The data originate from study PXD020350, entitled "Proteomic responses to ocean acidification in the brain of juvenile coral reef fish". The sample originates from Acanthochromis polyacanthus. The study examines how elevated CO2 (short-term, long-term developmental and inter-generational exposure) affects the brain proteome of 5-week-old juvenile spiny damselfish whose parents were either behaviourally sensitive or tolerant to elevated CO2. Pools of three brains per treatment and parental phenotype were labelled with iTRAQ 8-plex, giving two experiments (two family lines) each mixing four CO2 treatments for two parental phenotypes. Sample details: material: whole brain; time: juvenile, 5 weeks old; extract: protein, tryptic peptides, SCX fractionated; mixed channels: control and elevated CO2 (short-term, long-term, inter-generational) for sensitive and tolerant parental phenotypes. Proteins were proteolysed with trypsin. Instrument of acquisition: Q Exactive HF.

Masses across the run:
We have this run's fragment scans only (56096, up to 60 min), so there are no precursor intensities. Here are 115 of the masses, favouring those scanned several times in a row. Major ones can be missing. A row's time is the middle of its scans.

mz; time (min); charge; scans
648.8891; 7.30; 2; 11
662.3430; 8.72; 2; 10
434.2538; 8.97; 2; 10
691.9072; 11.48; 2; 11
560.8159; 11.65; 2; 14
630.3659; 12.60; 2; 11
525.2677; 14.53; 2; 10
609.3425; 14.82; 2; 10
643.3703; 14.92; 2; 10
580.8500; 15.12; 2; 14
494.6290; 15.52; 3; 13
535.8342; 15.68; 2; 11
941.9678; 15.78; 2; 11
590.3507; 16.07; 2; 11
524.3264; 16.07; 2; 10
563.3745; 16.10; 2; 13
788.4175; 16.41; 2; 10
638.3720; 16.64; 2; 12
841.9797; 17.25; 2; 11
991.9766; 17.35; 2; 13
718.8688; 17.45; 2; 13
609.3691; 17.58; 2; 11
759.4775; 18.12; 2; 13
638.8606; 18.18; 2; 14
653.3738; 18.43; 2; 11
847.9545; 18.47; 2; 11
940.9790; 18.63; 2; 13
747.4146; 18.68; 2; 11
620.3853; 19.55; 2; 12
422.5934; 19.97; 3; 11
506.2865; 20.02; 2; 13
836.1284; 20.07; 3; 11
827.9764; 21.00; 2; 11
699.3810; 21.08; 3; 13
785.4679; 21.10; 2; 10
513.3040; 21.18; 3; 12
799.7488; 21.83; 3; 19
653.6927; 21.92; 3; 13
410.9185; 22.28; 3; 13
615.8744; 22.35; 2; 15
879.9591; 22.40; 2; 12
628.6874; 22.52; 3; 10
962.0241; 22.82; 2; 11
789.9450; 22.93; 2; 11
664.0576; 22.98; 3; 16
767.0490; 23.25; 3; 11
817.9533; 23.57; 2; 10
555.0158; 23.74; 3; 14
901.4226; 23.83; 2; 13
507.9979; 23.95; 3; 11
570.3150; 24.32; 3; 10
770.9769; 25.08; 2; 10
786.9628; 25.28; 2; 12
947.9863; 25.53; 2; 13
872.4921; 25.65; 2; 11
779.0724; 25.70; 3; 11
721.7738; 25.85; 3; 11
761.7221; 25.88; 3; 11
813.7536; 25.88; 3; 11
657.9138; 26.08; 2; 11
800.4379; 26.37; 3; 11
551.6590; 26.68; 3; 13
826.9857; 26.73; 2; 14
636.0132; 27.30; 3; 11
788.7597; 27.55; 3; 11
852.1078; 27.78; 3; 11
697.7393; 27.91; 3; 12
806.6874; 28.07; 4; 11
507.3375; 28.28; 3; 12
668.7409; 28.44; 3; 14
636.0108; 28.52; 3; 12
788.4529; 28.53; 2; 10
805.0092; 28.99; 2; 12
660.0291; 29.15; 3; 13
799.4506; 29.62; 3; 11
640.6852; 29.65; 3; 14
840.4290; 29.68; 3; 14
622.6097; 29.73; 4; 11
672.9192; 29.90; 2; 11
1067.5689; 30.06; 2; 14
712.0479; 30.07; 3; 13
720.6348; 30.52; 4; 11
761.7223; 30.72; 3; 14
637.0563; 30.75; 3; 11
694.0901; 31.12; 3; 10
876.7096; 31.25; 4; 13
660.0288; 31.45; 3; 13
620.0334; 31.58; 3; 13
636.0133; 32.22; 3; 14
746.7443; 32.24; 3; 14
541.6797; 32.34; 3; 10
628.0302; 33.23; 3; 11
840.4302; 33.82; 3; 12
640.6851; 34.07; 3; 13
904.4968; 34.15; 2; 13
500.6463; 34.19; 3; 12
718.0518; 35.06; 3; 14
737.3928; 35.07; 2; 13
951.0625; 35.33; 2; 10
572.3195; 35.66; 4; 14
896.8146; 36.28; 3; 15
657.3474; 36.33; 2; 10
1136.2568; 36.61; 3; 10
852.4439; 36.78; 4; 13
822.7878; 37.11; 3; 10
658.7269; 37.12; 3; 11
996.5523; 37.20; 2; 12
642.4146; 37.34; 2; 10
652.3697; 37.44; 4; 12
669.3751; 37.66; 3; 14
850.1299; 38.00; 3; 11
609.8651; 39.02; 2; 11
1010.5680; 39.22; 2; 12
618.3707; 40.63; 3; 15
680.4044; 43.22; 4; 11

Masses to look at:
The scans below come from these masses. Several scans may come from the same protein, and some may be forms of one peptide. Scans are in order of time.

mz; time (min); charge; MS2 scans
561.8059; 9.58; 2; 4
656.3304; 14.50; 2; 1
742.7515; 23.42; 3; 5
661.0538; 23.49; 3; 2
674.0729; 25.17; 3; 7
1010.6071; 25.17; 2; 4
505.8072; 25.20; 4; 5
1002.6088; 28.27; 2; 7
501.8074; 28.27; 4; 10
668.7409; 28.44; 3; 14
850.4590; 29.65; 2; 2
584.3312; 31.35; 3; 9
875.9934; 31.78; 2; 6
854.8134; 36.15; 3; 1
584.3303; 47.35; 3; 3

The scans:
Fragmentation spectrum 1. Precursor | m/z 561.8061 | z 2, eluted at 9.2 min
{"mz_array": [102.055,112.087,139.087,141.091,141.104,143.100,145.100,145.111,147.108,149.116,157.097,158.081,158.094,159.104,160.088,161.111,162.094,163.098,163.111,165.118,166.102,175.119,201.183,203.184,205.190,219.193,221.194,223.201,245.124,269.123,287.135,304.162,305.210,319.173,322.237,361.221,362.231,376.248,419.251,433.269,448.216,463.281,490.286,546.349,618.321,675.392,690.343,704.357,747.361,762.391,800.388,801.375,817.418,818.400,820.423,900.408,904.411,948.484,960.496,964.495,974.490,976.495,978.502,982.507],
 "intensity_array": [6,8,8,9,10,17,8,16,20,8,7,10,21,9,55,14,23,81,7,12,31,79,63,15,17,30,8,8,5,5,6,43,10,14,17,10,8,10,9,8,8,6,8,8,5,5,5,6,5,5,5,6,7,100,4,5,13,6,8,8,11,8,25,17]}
Proposed peptides:
* [iTRAQ8plex]-GALEEGSR [0.99]
Protein: V-type proton ATPase subunit a (A0A3Q1FMC8)
Fragment ions: 102.055 imm E, 112.087 imm R-NH3, 158.094 y1-NH3, 175.119 y1, 245.124 y2-NH3, 305.210 whole tag, 319.173 y3, 362.231 b1, 433.269 b2, 448.216 y4, 546.349 b3, 675.392 b4, 690.343 y6, 948.484 b7

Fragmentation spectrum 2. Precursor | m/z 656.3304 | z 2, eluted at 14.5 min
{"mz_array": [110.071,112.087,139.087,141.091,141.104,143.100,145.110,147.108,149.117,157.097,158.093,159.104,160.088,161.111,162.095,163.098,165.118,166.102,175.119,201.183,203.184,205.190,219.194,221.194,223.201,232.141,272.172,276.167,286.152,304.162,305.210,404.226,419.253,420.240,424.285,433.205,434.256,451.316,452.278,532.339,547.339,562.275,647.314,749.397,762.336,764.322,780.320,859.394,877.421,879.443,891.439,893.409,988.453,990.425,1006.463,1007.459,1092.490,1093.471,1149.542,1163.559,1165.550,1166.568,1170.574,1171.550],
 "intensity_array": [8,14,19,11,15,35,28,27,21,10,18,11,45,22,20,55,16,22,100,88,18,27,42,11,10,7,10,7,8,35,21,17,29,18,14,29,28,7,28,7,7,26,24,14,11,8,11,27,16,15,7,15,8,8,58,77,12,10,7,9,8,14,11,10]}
Proposed peptides:
* [iTRAQ8plex]-NLTMDEER [0.99]
Protein: Mitochondrial import inner membrane translocase subunit Tim10 B (A0A3Q1EJP9)
Fragment ions: 112.087 imm R-NH3, 158.093 y1-NH3, 175.119 y1, 286.152 y2-H2O, 304.162 y2, 305.210 whole tag, 419.253 b1, 433.205 y3, 532.339 b2, 780.320 y6, 893.409 y7

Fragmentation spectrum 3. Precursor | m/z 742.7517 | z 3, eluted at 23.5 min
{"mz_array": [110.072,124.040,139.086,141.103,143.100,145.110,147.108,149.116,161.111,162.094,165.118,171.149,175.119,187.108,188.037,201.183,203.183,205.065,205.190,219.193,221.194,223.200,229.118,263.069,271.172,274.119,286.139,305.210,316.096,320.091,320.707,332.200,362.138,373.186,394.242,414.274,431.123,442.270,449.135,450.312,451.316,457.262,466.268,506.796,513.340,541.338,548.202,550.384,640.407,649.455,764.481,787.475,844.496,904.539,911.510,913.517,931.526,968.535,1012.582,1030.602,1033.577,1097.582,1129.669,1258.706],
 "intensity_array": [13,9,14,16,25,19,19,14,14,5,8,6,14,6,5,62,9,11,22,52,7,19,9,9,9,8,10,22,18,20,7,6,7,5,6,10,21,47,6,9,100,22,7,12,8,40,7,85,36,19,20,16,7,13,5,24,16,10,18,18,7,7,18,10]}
Proposed peptides:
* [iTRAQ8plex]-HVVFGSVVEGM[Oxidation]DVVK[iTRAQ8plex] [0.99]
Protein: Peptidyl-prolyl cis-trans isomerase (A0A3Q1FRH5)
Fragment ions: 110.072 imm H, 187.108 internal SV, 205.065 internal GM[Oxidation], 229.118 internal VE, 263.069 internal M[Oxidation]D, 271.172 b2^2, 286.139 internal VEG, 305.210 whole tag, 320.091 internal GM[Oxidation]D, 320.707 b3^2, 362.138 internal M[Oxidation]DV, 394.242 b4^2, 414.274 a1, 442.270 b1, 449.135 internal EGM[Oxidation]D, 451.316 y1, 457.262 b6-H2O^2, 466.268 b6^2, 506.796 b7-H2O^2, 513.340 a2, 541.338 b2, 550.384 y2, 640.407 b3, 649.455 y3, 764.481 y4, 787.475 b4, 844.496 b5, 904.539 y6-CH4SO, 911.510 y5, 913.517 b6-H2O, 931.526 b6, 968.535 y6, 1012.582 b7-H2O, 1030.602 b7, 1033.577 y7-CH4SO, 1097.582 y7, 1129.669 b8, 1258.706 b9

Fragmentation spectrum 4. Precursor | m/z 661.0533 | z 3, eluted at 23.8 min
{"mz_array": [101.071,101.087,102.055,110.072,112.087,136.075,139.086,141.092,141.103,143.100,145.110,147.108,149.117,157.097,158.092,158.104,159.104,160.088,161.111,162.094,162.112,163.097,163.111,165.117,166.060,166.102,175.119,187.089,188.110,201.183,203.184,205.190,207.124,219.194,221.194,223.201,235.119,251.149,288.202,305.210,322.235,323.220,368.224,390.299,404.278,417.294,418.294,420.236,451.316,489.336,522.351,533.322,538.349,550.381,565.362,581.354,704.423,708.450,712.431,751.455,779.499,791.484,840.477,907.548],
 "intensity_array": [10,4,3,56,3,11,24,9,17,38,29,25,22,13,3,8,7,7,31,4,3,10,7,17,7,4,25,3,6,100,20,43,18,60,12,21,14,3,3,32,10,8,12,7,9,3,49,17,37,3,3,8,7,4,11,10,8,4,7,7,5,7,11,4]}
Proposed peptides:
* [iTRAQ8plex]-LFFQPHQAGLSK[iTRAQ8plex] [0.99]
Protein: Ubiquitin-like modifier-activating enzyme 5 (A0A3Q1EXL0)
Fragment ions: 101.071 imm Q, 110.072 imm H, 305.210 whole tag, 390.299 a1, 418.294 b1, 451.316 y1, 538.349 y2, 565.362 b2, 708.450 y4, 712.431 b3, 779.499 y5, 840.477 b4, 907.548 y6

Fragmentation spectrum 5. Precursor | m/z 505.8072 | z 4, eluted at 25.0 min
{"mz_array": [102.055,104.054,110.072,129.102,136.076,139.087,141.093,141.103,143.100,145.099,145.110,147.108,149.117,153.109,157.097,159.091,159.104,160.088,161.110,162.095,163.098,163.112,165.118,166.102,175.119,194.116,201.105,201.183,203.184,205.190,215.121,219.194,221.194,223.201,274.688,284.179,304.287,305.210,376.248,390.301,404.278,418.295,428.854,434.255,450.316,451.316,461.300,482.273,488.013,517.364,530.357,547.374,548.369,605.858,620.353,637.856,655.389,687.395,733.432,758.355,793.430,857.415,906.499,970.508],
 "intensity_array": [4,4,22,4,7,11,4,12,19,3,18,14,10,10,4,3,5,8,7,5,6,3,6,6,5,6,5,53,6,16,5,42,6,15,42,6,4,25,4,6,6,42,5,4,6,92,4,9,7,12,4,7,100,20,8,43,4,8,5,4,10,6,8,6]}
Proposed peptides:
* [iTRAQ8plex]-IVM[Oxidation]ELRPDVVPK[iTRAQ8plex] [0.99]
Protein: Peptidyl-prolyl cis-trans isomerase (A0A3Q1FRH5)
Fragment ions: 102.055 imm E, 104.054 imm M, 274.688 y2^2, 305.210 whole tag, 390.301 a1, 418.295 b1, 451.316 y1, 482.273 internal LRPD, 517.364 b2, 530.357 y2-H2O, 548.369 y2, 637.856 b8^2, 687.395 b9^2

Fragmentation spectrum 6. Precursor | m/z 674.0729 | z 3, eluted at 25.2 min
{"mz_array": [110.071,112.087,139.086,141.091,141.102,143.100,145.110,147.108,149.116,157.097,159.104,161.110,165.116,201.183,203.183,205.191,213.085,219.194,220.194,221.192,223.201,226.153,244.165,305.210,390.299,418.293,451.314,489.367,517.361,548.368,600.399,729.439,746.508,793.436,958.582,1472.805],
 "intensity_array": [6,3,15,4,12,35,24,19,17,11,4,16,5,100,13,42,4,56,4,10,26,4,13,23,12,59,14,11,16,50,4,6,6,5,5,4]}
The same neutral mass as scan 5, at another charge and at about the same time. Recurring here: scan 5's b1, b2, y1 and y2.
Proposed peptides:
* [iTRAQ8plex]-IVM[Oxidation]ELRPDVVPK[iTRAQ8plex] [0.99]
Protein: Peptidyl-prolyl cis-trans isomerase (A0A3Q1FRH5)
Fragment ions: 112.087 imm R-NH3, 305.210 whole tag, 390.299 a1, 418.293 b1, 451.314 y1, 489.367 a2, 517.361 b2, 548.368 y2, 600.399 b3-CH4SO, 729.439 b4-CH4SO, 746.508 y4, 793.436 b4, 958.582 y6

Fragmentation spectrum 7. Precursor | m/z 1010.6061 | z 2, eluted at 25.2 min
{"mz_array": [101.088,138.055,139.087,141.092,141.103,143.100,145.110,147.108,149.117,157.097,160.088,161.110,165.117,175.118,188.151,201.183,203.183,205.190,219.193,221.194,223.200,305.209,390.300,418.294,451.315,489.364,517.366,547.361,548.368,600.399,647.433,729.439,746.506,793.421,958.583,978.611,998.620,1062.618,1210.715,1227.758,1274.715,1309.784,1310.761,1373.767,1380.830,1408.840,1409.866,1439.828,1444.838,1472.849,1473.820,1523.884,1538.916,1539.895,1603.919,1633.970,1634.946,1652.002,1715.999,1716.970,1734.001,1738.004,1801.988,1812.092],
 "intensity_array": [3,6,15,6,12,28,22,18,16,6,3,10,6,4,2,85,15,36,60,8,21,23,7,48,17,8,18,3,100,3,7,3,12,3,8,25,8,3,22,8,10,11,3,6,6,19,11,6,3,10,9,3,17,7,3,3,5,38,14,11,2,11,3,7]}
Same neutral mass as scan 6, at another charge and at about the same time. Shared peaks include that scan's b1, b2, y1, y2, y4 and y6.
Proposed peptides:
* [iTRAQ8plex]-IVM[Oxidation]ELRPDVVPK[iTRAQ8plex] [0.99]
Protein: Peptidyl-prolyl cis-trans isomerase (A0A3Q1FRH5)
Fragment ions: 305.209 whole tag, 390.300 a1, 418.294 b1, 451.315 y1, 489.364 a2, 517.366 b2, 548.368 y2, 600.399 b3-CH4SO, 647.433 y3, 729.439 b4-CH4SO, 746.506 y4, 958.583 y6, 998.620 b6-CH4SO, 1062.618 b6, 1210.715 y8-NH3, 1227.758 y8, 1274.715 b8, 1373.767 b9, 1408.840 b10-CH4SO, 1444.838 a10, 1472.849 b10, 1538.916 y11-CH4SO

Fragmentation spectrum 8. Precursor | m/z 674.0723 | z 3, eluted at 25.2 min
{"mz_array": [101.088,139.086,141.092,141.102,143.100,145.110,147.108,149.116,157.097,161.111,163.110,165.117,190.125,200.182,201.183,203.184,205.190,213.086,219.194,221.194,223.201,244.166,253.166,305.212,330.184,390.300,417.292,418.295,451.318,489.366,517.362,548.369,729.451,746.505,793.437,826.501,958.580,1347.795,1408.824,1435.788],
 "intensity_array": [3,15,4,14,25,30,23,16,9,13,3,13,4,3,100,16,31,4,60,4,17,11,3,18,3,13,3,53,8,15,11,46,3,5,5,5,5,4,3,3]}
Same precursor as scan 6 and at about the same time. Recurring here: that scan's b1, b2, b4, y1, y2, y4 and y6.
Proposed peptides:
* [iTRAQ8plex]-IVM[Oxidation]ELRPDVVPK[iTRAQ8plex] [0.99]
Protein: Peptidyl-prolyl cis-trans isomerase (A0A3Q1FRH5)
Fragment ions: 305.212 whole tag, 390.300 a1, 418.295 b1, 451.318 y1, 489.366 a2, 517.362 b2, 548.369 y2, 746.505 y4, 793.437 b4, 958.580 y6

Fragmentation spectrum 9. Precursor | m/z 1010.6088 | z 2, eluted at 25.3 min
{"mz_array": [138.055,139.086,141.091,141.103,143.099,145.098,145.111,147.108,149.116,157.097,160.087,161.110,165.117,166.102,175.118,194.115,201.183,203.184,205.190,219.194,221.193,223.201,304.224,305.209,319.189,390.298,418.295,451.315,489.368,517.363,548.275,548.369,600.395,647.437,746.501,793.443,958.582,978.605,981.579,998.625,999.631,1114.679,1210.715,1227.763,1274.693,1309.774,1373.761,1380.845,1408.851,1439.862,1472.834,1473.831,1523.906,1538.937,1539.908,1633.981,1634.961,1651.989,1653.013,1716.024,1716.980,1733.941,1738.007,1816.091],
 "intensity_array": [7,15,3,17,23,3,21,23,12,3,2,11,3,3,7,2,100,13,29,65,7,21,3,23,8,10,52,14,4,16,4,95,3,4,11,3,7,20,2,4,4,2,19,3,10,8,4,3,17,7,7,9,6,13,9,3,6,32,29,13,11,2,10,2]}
Same neutral mass as scan 5, in a different charge state and at about the same time. Recurring here: scan 5's b1, b2, y1 and y2.
Proposed peptides:
* [iTRAQ8plex]-IVM[Oxidation]ELRPDVVPK[iTRAQ8plex] [0.99]
Protein: Peptidyl-prolyl cis-trans isomerase (A0A3Q1FRH5)
Fragment ions: 305.209 whole tag, 390.298 a1, 418.295 b1, 451.315 y1, 489.368 a2, 517.363 b2, 548.369 y2, 600.395 b3-CH4SO, 647.437 y3, 746.501 y4, 793.443 b4, 958.582 y6, 978.605 parent-CH4SO^2, 998.625 b6-CH4SO, 999.631 b6-CH4SO+i, 1114.679 y7, 1210.715 y8-NH3, 1227.763 y8, 1274.693 b8, 1309.774 b9-CH4SO, 1373.761 b9, 1472.834 b10, 1473.831 b10+i

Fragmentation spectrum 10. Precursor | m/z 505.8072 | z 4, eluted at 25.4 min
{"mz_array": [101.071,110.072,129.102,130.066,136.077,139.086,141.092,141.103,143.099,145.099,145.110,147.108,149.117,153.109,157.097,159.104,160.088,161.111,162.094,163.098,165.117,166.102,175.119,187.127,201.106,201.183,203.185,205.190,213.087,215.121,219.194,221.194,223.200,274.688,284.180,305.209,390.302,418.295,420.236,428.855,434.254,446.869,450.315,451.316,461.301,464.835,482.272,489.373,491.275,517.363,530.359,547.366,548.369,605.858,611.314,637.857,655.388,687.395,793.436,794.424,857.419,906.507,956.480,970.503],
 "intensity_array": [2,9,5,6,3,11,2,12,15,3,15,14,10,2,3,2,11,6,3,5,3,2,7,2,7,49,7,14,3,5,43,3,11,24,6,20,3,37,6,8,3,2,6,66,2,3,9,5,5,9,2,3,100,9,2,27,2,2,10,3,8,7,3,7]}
The same precursor as scan 5 and at about the same time. The peaks in common include that scan's b1, b2, b8^2, b9^2, y1, y2 and y2^2.
Proposed peptides:
* [iTRAQ8plex]-IVM[Oxidation]ELRPDVVPK[iTRAQ8plex] [0.99]
Protein: Peptidyl-prolyl cis-trans isomerase (A0A3Q1FRH5)
Fragment ions: 213.087 internal PD, 274.688 y2^2, 305.209 whole tag, 390.302 a1, 418.295 b1, 451.316 y1, 482.272 internal LRPD, 489.373 a2, 517.363 b2, 530.359 y2-H2O, 548.369 y2, 637.857 b8^2, 687.395 b9^2, 793.436 b4

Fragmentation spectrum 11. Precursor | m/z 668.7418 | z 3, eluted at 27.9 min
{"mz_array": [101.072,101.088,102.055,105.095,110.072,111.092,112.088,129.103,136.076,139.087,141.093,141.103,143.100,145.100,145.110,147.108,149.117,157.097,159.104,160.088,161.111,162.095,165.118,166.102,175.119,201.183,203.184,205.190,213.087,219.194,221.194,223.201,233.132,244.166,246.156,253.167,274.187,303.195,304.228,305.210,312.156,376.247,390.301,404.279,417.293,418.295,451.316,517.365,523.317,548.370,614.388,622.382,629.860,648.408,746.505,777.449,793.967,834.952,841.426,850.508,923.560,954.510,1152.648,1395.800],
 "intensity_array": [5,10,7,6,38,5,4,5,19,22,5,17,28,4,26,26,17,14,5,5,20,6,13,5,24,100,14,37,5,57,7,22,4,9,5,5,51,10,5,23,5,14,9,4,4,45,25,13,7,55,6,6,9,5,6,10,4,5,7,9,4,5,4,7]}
Relative to scan 8, this peptide measures about 15.99 Da lighter. Recurring here: that scan's b1, b2, y1, y2 and y4. Moved by the same mass: scan 8's b4 to 777.449.
Proposed peptides:
* [iTRAQ8plex]-IVMELRPDVVPK[iTRAQ8plex] [0.99]
Protein: Peptidyl-prolyl cis-trans isomerase (A0A3Q1FRH5)
Fragment ions: 102.055 imm E, 112.088 imm R-NH3, 305.210 whole tag, 390.301 a1, 418.295 b1, 451.316 y1, 517.365 b2, 548.370 y2, 614.388 y8^2, 629.860 b8^2, 648.408 b3, 746.505 y4, 777.449 b4, 793.967 y11^2

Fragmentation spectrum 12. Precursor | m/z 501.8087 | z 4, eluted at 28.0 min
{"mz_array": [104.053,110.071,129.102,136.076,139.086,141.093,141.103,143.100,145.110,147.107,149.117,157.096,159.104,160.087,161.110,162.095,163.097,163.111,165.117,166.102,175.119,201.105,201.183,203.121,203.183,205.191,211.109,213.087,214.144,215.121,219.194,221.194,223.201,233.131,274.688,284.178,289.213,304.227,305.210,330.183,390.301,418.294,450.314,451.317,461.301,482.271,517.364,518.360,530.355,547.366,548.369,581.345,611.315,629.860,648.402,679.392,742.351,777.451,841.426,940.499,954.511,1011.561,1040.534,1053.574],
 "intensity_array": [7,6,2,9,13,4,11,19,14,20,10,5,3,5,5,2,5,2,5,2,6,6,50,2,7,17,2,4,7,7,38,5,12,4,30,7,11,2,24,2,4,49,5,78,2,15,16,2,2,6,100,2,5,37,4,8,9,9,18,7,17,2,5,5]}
The same neutral mass as scan 11, in a different charge state and at about the same time. Recurring here: scan 11's b1, b2, b3, b4, b8^2, y1 and y2.
Proposed peptides:
* [iTRAQ8plex]-IVMELRPDVVPK[iTRAQ8plex] [0.99]
Protein: Peptidyl-prolyl cis-trans isomerase (A0A3Q1FRH5)
Fragment ions: 104.053 imm M, 213.087 internal PD, 274.688 y2^2, 305.210 whole tag, 390.301 a1, 418.294 b1, 451.317 y1, 482.271 internal LRPD, 517.364 b2, 530.355 y2-H2O, 548.369 y2, 629.860 b8^2, 648.402 b3, 679.392 b9^2, 777.451 b4

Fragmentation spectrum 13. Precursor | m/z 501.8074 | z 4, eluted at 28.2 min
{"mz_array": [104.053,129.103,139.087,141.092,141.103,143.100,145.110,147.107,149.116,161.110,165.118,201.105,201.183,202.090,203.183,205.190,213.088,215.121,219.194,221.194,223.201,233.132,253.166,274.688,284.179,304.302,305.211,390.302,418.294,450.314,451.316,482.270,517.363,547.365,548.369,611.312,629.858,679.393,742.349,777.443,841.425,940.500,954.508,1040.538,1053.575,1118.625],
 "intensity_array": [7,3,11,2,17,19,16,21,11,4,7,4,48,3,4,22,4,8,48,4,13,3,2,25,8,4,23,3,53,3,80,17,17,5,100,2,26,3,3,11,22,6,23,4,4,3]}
The same neutral mass as scan 11, in a different charge state and at about the same time. The peaks in common include that scan's b1, b2, b4, b8^2, y1 and y2.
Proposed peptides:
* [iTRAQ8plex]-IVMELRPDVVPK[iTRAQ8plex] [0.99]
Protein: Peptidyl-prolyl cis-trans isomerase (A0A3Q1FRH5)
Fragment ions: 104.053 imm M, 213.088 internal PD, 274.688 y2^2, 305.211 whole tag, 390.302 a1, 418.294 b1, 451.316 y1, 482.270 internal LRPD, 517.363 b2, 548.369 y2, 629.858 b8^2, 679.393 b9^2, 777.443 b4

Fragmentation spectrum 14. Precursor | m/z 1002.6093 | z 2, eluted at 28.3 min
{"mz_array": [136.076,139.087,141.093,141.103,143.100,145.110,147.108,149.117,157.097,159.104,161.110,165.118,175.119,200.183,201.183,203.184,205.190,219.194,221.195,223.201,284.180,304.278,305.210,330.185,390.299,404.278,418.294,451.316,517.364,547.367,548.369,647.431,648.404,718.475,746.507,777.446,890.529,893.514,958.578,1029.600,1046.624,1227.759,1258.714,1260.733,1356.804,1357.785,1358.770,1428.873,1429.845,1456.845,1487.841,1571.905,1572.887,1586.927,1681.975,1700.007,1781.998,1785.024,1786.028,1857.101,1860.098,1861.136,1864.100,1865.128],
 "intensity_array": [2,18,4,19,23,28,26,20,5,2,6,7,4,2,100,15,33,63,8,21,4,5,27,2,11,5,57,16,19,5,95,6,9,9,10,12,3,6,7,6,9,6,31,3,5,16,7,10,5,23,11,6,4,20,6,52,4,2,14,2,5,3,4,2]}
The same neutral mass as scan 11, in a different charge state and at about the same time. The peaks in common include that scan's b1, b2, b3, b4, y1, y2 and y4.
Proposed peptides:
* [iTRAQ8plex]-IVMELRPDVVPK[iTRAQ8plex] [0.99]
Protein: Peptidyl-prolyl cis-trans isomerase (A0A3Q1FRH5)
Fragment ions: 305.210 whole tag, 390.299 a1, 418.294 b1, 451.316 y1, 517.364 b2, 548.369 y2, 647.431 y3, 648.404 b3, 746.507 y4, 777.446 b4, 890.529 b5, 958.578 y6, 1029.600 b6-NH3, 1046.624 b6, 1227.759 y8, 1258.714 b8, 1356.804 y9, 1357.785 b9, 1456.845 b10, 1487.841 y10, 1586.927 y11

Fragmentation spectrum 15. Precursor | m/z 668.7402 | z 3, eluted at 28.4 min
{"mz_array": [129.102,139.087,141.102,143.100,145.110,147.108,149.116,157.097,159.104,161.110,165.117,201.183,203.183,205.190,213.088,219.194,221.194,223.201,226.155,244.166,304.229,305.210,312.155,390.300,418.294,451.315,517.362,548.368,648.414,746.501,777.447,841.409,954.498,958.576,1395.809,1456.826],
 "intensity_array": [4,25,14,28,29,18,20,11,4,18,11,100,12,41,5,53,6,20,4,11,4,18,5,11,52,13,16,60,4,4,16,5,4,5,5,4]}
The same neutral mass as scan 13, at another charge and at about the same time. The peaks in common include scan 13's b1, b2, b4, y1 and y2.
Proposed peptides:
* [iTRAQ8plex]-IVMELRPDVVPK[iTRAQ8plex] [0.99]
Protein: Peptidyl-prolyl cis-trans isomerase (A0A3Q1FRH5)
Fragment ions: 305.210 whole tag, 312.155 internal PDV, 390.300 a1, 418.294 b1, 451.315 y1, 517.362 b2, 548.368 y2, 746.501 y4, 777.447 b4, 958.576 y6, 1456.826 b10

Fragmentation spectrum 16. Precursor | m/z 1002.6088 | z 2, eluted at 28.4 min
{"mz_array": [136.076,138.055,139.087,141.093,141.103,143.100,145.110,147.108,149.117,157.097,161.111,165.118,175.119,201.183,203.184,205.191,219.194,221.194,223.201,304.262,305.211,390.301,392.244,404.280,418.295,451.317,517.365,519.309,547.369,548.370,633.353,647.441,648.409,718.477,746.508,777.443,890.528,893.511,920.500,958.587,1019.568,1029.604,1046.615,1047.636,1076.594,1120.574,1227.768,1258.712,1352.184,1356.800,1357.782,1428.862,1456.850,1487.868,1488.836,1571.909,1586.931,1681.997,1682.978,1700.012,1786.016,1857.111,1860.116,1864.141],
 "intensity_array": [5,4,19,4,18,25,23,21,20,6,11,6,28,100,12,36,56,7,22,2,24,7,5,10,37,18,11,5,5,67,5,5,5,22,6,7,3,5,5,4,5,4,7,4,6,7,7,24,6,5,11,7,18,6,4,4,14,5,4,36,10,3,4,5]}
The same neutral mass as scan 11, at another charge. The peaks in common include scan 11's b1, b2, b3, b4, y1, y2 and y4.
Proposed peptides:
* [iTRAQ8plex]-IVMELRPDVVPK[iTRAQ8plex] [0.99]
Protein: Peptidyl-prolyl cis-trans isomerase (A0A3Q1FRH5)
Fragment ions: 305.211 whole tag, 390.301 a1, 418.295 b1, 451.317 y1, 517.365 b2, 548.370 y2, 647.441 y3, 648.409 b3, 746.508 y4, 777.443 b4, 890.528 b5, 958.587 y6, 1029.604 b6-NH3, 1046.615 b6, 1227.768 y8, 1258.712 b8, 1356.800 y9, 1357.782 b9, 1428.862 a10, 1456.850 b10, 1487.868 y10, 1586.931 y11

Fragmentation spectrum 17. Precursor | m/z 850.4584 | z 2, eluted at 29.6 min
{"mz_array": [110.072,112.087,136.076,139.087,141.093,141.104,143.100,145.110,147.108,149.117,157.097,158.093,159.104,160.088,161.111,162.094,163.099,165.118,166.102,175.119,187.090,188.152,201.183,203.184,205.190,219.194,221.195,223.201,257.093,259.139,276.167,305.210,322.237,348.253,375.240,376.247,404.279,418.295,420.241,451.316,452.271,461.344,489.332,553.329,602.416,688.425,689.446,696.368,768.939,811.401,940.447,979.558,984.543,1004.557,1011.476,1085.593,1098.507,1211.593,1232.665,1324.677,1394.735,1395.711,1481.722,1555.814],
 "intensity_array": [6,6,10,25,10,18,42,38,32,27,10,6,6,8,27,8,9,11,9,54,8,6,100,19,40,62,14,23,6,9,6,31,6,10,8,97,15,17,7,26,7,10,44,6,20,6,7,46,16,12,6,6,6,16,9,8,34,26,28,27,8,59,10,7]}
Proposed peptides:
* [iTRAQ8plex]-ALLSAEDFSSVTR [0.99]
Protein: Serpin peptidase inhibitor, clade I (neuroserpin), member 1 (A0A3Q1EG78)
Fragment ions: 112.087 imm R-NH3, 158.093 y1-NH3, 175.119 y1, 259.139 y2-NH3, 276.167 y2, 305.210 whole tag, 348.253 a1, 375.240 y3, 376.247 b1, 461.344 a2, 489.332 b2, 602.416 b3, 689.446 b4, 696.368 y6, 811.401 y7, 940.447 y8, 1004.557 b7, 1011.476 y9, 1098.507 y10, 1211.593 y11, 1324.677 y12

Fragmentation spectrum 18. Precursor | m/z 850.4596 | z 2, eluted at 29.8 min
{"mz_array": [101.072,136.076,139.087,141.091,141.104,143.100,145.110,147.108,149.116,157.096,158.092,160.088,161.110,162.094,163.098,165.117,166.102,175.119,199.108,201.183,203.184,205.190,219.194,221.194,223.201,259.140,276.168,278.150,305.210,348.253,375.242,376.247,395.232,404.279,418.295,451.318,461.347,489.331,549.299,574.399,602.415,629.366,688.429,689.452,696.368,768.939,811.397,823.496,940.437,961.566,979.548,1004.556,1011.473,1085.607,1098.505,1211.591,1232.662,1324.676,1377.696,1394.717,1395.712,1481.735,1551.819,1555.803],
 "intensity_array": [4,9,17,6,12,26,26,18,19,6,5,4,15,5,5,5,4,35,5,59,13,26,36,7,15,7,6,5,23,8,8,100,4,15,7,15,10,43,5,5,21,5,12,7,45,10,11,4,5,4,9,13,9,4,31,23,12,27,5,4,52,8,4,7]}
The same precursor as scan 17 and at about the same time. Shared peaks include that scan's y2, y6, y7, y8, y9, y10, y11 and y12.
Proposed peptides:
* [iTRAQ8plex]-ALLSAEDFSSVTR [0.99]
Protein: Serpin peptidase inhibitor, clade I (neuroserpin), member 1 (A0A3Q1EG78)
Fragment ions: 158.092 y1-NH3, 175.119 y1, 259.140 y2-NH3, 276.168 y2, 348.253 a1, 376.247 b1, 489.331 b2, 549.299 y5, 602.415 b3, 689.452 b4, 696.368 y6, 811.397 y7, 940.437 y8, 1004.556 b7, 1011.473 y9, 1098.505 y10, 1211.591 y11, 1324.676 y12

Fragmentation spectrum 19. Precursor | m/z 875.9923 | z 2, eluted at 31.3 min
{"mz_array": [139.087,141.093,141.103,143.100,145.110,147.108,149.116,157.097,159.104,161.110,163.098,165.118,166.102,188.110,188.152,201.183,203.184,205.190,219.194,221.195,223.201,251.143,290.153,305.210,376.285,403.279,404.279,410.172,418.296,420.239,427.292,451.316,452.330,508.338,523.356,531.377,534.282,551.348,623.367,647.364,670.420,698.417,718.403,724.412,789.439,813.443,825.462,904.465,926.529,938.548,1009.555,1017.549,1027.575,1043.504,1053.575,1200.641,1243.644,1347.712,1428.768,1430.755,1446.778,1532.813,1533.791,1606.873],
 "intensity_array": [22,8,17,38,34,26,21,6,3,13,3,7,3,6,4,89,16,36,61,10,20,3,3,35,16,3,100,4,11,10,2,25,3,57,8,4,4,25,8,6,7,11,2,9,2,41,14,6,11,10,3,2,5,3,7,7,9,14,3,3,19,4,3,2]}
Proposed peptides:
* [iTRAQ8plex]-VFFDITTDGK[iTRAQ8plex] [0.99]
Protein: Peptidyl-prolyl cis-trans isomerase (A0A3Q1FRH5)
Fragment ions: 305.210 whole tag, 376.285 a1, 404.279 b1, 410.172 internal FFD, 451.316 y1, 508.338 y2, 523.356 a2, 551.348 b2, 623.367 y3, 670.420 a3, 698.417 b3, 724.412 y4, 813.443 b4, 825.462 y5, 926.529 b5, 938.548 y6, 1009.555 b6-H2O, 1027.575 b6, 1053.575 y7, 1200.641 y8, 1243.644 b8, 1347.712 y9

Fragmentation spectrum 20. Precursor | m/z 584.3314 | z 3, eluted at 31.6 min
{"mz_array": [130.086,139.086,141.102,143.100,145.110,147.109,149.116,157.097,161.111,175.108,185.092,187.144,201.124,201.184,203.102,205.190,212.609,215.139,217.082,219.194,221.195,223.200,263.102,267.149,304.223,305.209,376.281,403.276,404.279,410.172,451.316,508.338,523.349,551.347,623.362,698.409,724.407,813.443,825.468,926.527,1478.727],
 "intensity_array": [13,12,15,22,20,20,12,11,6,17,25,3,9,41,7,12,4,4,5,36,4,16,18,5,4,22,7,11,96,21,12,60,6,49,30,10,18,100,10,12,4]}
Same neutral mass as scan 19, at another charge and at about the same time. Shared peaks include that scan's b3, b4, b5, y1, y2, y3, y4 and y5.
Proposed peptides:
* [iTRAQ8plex]-VFFDITTDGK[iTRAQ8plex] [0.99]
Protein: Peptidyl-prolyl cis-trans isomerase (A0A3Q1FRH5)
Fragment ions: 175.108 internal TT-CO, 185.092 internal TT-H2O, 187.144 internal IT-CO, 203.102 internal TT, 215.139 internal IT, 217.082 internal TD, 263.102 internal FD, 305.209 whole tag, 376.281 a1, 404.279 b1, 410.172 internal FFD, 451.316 y1, 508.338 y2, 523.349 a2, 551.347 b2, 623.362 y3, 698.409 b3, 724.407 y4, 813.443 b4, 825.468 y5, 926.527 b5

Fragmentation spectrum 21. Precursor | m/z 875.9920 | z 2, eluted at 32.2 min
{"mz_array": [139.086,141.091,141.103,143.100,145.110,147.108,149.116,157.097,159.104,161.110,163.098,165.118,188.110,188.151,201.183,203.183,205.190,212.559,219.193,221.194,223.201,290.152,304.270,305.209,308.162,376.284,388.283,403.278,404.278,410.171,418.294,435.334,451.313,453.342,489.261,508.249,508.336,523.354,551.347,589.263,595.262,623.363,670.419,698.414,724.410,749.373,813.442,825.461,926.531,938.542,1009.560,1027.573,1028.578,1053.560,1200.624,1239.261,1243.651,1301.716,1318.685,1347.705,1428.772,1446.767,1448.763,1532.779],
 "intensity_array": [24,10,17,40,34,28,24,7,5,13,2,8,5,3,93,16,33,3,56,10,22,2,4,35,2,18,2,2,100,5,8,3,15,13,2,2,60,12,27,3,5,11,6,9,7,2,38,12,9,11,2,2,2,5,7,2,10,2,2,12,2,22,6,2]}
The same precursor as scan 19. The peaks in common include scan 19's y2, y3, y4, y5, y6, y7, y8 and y9.
Proposed peptides:
* [iTRAQ8plex]-VFFDITTDGK[iTRAQ8plex] [0.99]
Protein: Peptidyl-prolyl cis-trans isomerase (A0A3Q1FRH5)
Fragment ions: 305.209 whole tag, 376.284 a1, 404.278 b1, 410.171 internal FFD, 451.313 y1, 508.336 y2, 523.354 a2, 551.347 b2, 623.363 y3, 670.419 a3, 698.414 b3, 724.410 y4, 813.442 b4, 825.461 y5, 926.531 b5, 938.542 y6, 1009.560 b6-H2O, 1027.573 b6, 1028.578 b6+i, 1053.560 y7, 1200.624 y8, 1243.651 b8, 1347.705 y9

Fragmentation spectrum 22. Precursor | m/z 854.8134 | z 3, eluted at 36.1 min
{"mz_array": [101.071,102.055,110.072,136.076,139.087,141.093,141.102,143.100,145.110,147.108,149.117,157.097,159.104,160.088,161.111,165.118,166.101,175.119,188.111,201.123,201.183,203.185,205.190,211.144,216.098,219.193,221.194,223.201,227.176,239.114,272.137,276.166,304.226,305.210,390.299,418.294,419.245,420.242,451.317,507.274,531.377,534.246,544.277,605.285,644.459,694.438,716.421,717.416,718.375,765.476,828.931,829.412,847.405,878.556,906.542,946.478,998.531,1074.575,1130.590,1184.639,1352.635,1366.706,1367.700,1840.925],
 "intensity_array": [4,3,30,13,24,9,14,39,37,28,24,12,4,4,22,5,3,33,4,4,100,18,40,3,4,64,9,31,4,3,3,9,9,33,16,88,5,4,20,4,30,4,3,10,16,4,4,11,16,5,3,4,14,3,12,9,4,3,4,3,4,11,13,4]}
Proposed peptides:
* [iTRAQ8plex]-LLLFDYDK[iTRAQ8plex]VELANMNR [0.99]
Protein: Ubiquitin-like modifier-activating enzyme 5 (A0A3Q1EXL0)
Fragment ions: 102.055 imm E, 136.076 imm Y, 175.119 y1, 272.137 y2-NH3, 305.210 whole tag, 390.299 a1, 418.294 b1, 531.377 b2, 534.246 y4, 605.285 y5, 644.459 b3, 718.375 y6, 828.931 y11^2, 829.412 y7-H2O, 847.405 y7, 878.556 a5, 906.542 b5, 946.478 y8, 1184.639 b7

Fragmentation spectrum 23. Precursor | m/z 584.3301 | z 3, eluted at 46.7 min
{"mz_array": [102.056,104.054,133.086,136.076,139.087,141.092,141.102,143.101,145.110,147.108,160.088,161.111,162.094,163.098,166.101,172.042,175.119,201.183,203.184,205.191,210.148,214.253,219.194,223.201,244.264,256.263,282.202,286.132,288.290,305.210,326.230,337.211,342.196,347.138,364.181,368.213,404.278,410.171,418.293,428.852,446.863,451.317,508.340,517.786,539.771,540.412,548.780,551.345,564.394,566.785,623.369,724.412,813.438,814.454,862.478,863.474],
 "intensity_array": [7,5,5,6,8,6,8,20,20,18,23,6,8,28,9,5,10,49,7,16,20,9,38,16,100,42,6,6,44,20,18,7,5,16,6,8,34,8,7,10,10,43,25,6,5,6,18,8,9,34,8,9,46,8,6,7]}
Same neutral mass as scan 21, in a different charge state, but 14 min later. The peaks in common include scan 21's b1, b2, b4, y1, y2, y3 and y4.
Proposed peptides:
* [iTRAQ8plex]-VFFDITTDGK[iTRAQ8plex] [0.99]
Protein: Peptidyl-prolyl cis-trans isomerase (A0A3Q1FRH5)
Fragment ions: 305.210 whole tag, 404.278 b1, 451.317 y1, 508.340 y2, 551.345 b2, 623.369 y3, 724.412 y4, 813.438 b4

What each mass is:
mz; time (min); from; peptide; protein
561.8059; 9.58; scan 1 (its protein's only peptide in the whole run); [iTRAQ8plex]-GALEEGSR; V-type proton ATPase subunit a (A0A3Q1FMC8) (rests on one peptide)
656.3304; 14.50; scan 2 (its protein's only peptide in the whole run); [iTRAQ8plex]-NLTMDEER; Mitochondrial import inner membrane translocase subunit Tim10 B (A0A3Q1EJP9) (rests on one peptide)
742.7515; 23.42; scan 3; [iTRAQ8plex]-HVVFGSVVEGM[Oxidation]DVVK[iTRAQ8plex]; Peptidyl-prolyl cis-trans isomerase (A0A3Q1FRH5)
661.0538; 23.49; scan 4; [iTRAQ8plex]-LFFQPHQAGLSK[iTRAQ8plex]; Ubiquitin-like modifier-activating enzyme 5 (A0A3Q1EXL0)
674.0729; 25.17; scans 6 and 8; [iTRAQ8plex]-IVM[Oxidation]ELRPDVVPK[iTRAQ8plex]; Peptidyl-prolyl cis-trans isomerase (A0A3Q1FRH5)
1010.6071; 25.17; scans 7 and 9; [iTRAQ8plex]-IVM[Oxidation]ELRPDVVPK[iTRAQ8plex]; Peptidyl-prolyl cis-trans isomerase (A0A3Q1FRH5)
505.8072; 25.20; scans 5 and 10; [iTRAQ8plex]-IVM[Oxidation]ELRPDVVPK[iTRAQ8plex]; Peptidyl-prolyl cis-trans isomerase (A0A3Q1FRH5)
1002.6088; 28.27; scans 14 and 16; [iTRAQ8plex]-IVMELRPDVVPK[iTRAQ8plex]; Peptidyl-prolyl cis-trans isomerase (A0A3Q1FRH5)
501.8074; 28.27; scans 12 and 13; [iTRAQ8plex]-IVMELRPDVVPK[iTRAQ8plex]; Peptidyl-prolyl cis-trans isomerase (A0A3Q1FRH5)
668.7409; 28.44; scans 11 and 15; [iTRAQ8plex]-IVMELRPDVVPK[iTRAQ8plex]; Peptidyl-prolyl cis-trans isomerase (A0A3Q1FRH5)
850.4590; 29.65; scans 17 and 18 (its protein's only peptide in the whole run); [iTRAQ8plex]-ALLSAEDFSSVTR; Serpin peptidase inhibitor, clade I (neuroserpin), member 1 (A0A3Q1EG78) (rests on one peptide)
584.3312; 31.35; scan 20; [iTRAQ8plex]-VFFDITTDGK[iTRAQ8plex]; Peptidyl-prolyl cis-trans isomerase (A0A3Q1FRH5)
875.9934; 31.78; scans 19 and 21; [iTRAQ8plex]-VFFDITTDGK[iTRAQ8plex]; Peptidyl-prolyl cis-trans isomerase (A0A3Q1FRH5)
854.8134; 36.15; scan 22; [iTRAQ8plex]-LLLFDYDK[iTRAQ8plex]VELANMNR; Ubiquitin-like modifier-activating enzyme 5 (A0A3Q1EXL0)
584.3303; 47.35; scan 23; [iTRAQ8plex]-VFFDITTDGK[iTRAQ8plex]; Peptidyl-prolyl cis-trans isomerase (A0A3Q1FRH5)

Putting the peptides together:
- Scans 3, 5, 6, 7, 8, 9, 10, 11, 12, 13, 14, 15, 16, 19, 20, 21 and 23: 3 peptides of Peptidyl-prolyl cis-trans isomerase (A0A3Q1FRH5). These scans cover residues 6-15, 20-31 and 126-140 of its 164 residues.
- Scans 4 and 22: 2 peptides of Ubiquitin-like modifier-activating enzyme 5 (A0A3Q1EXL0). These scans cover residues 101-128 of its 403 residues.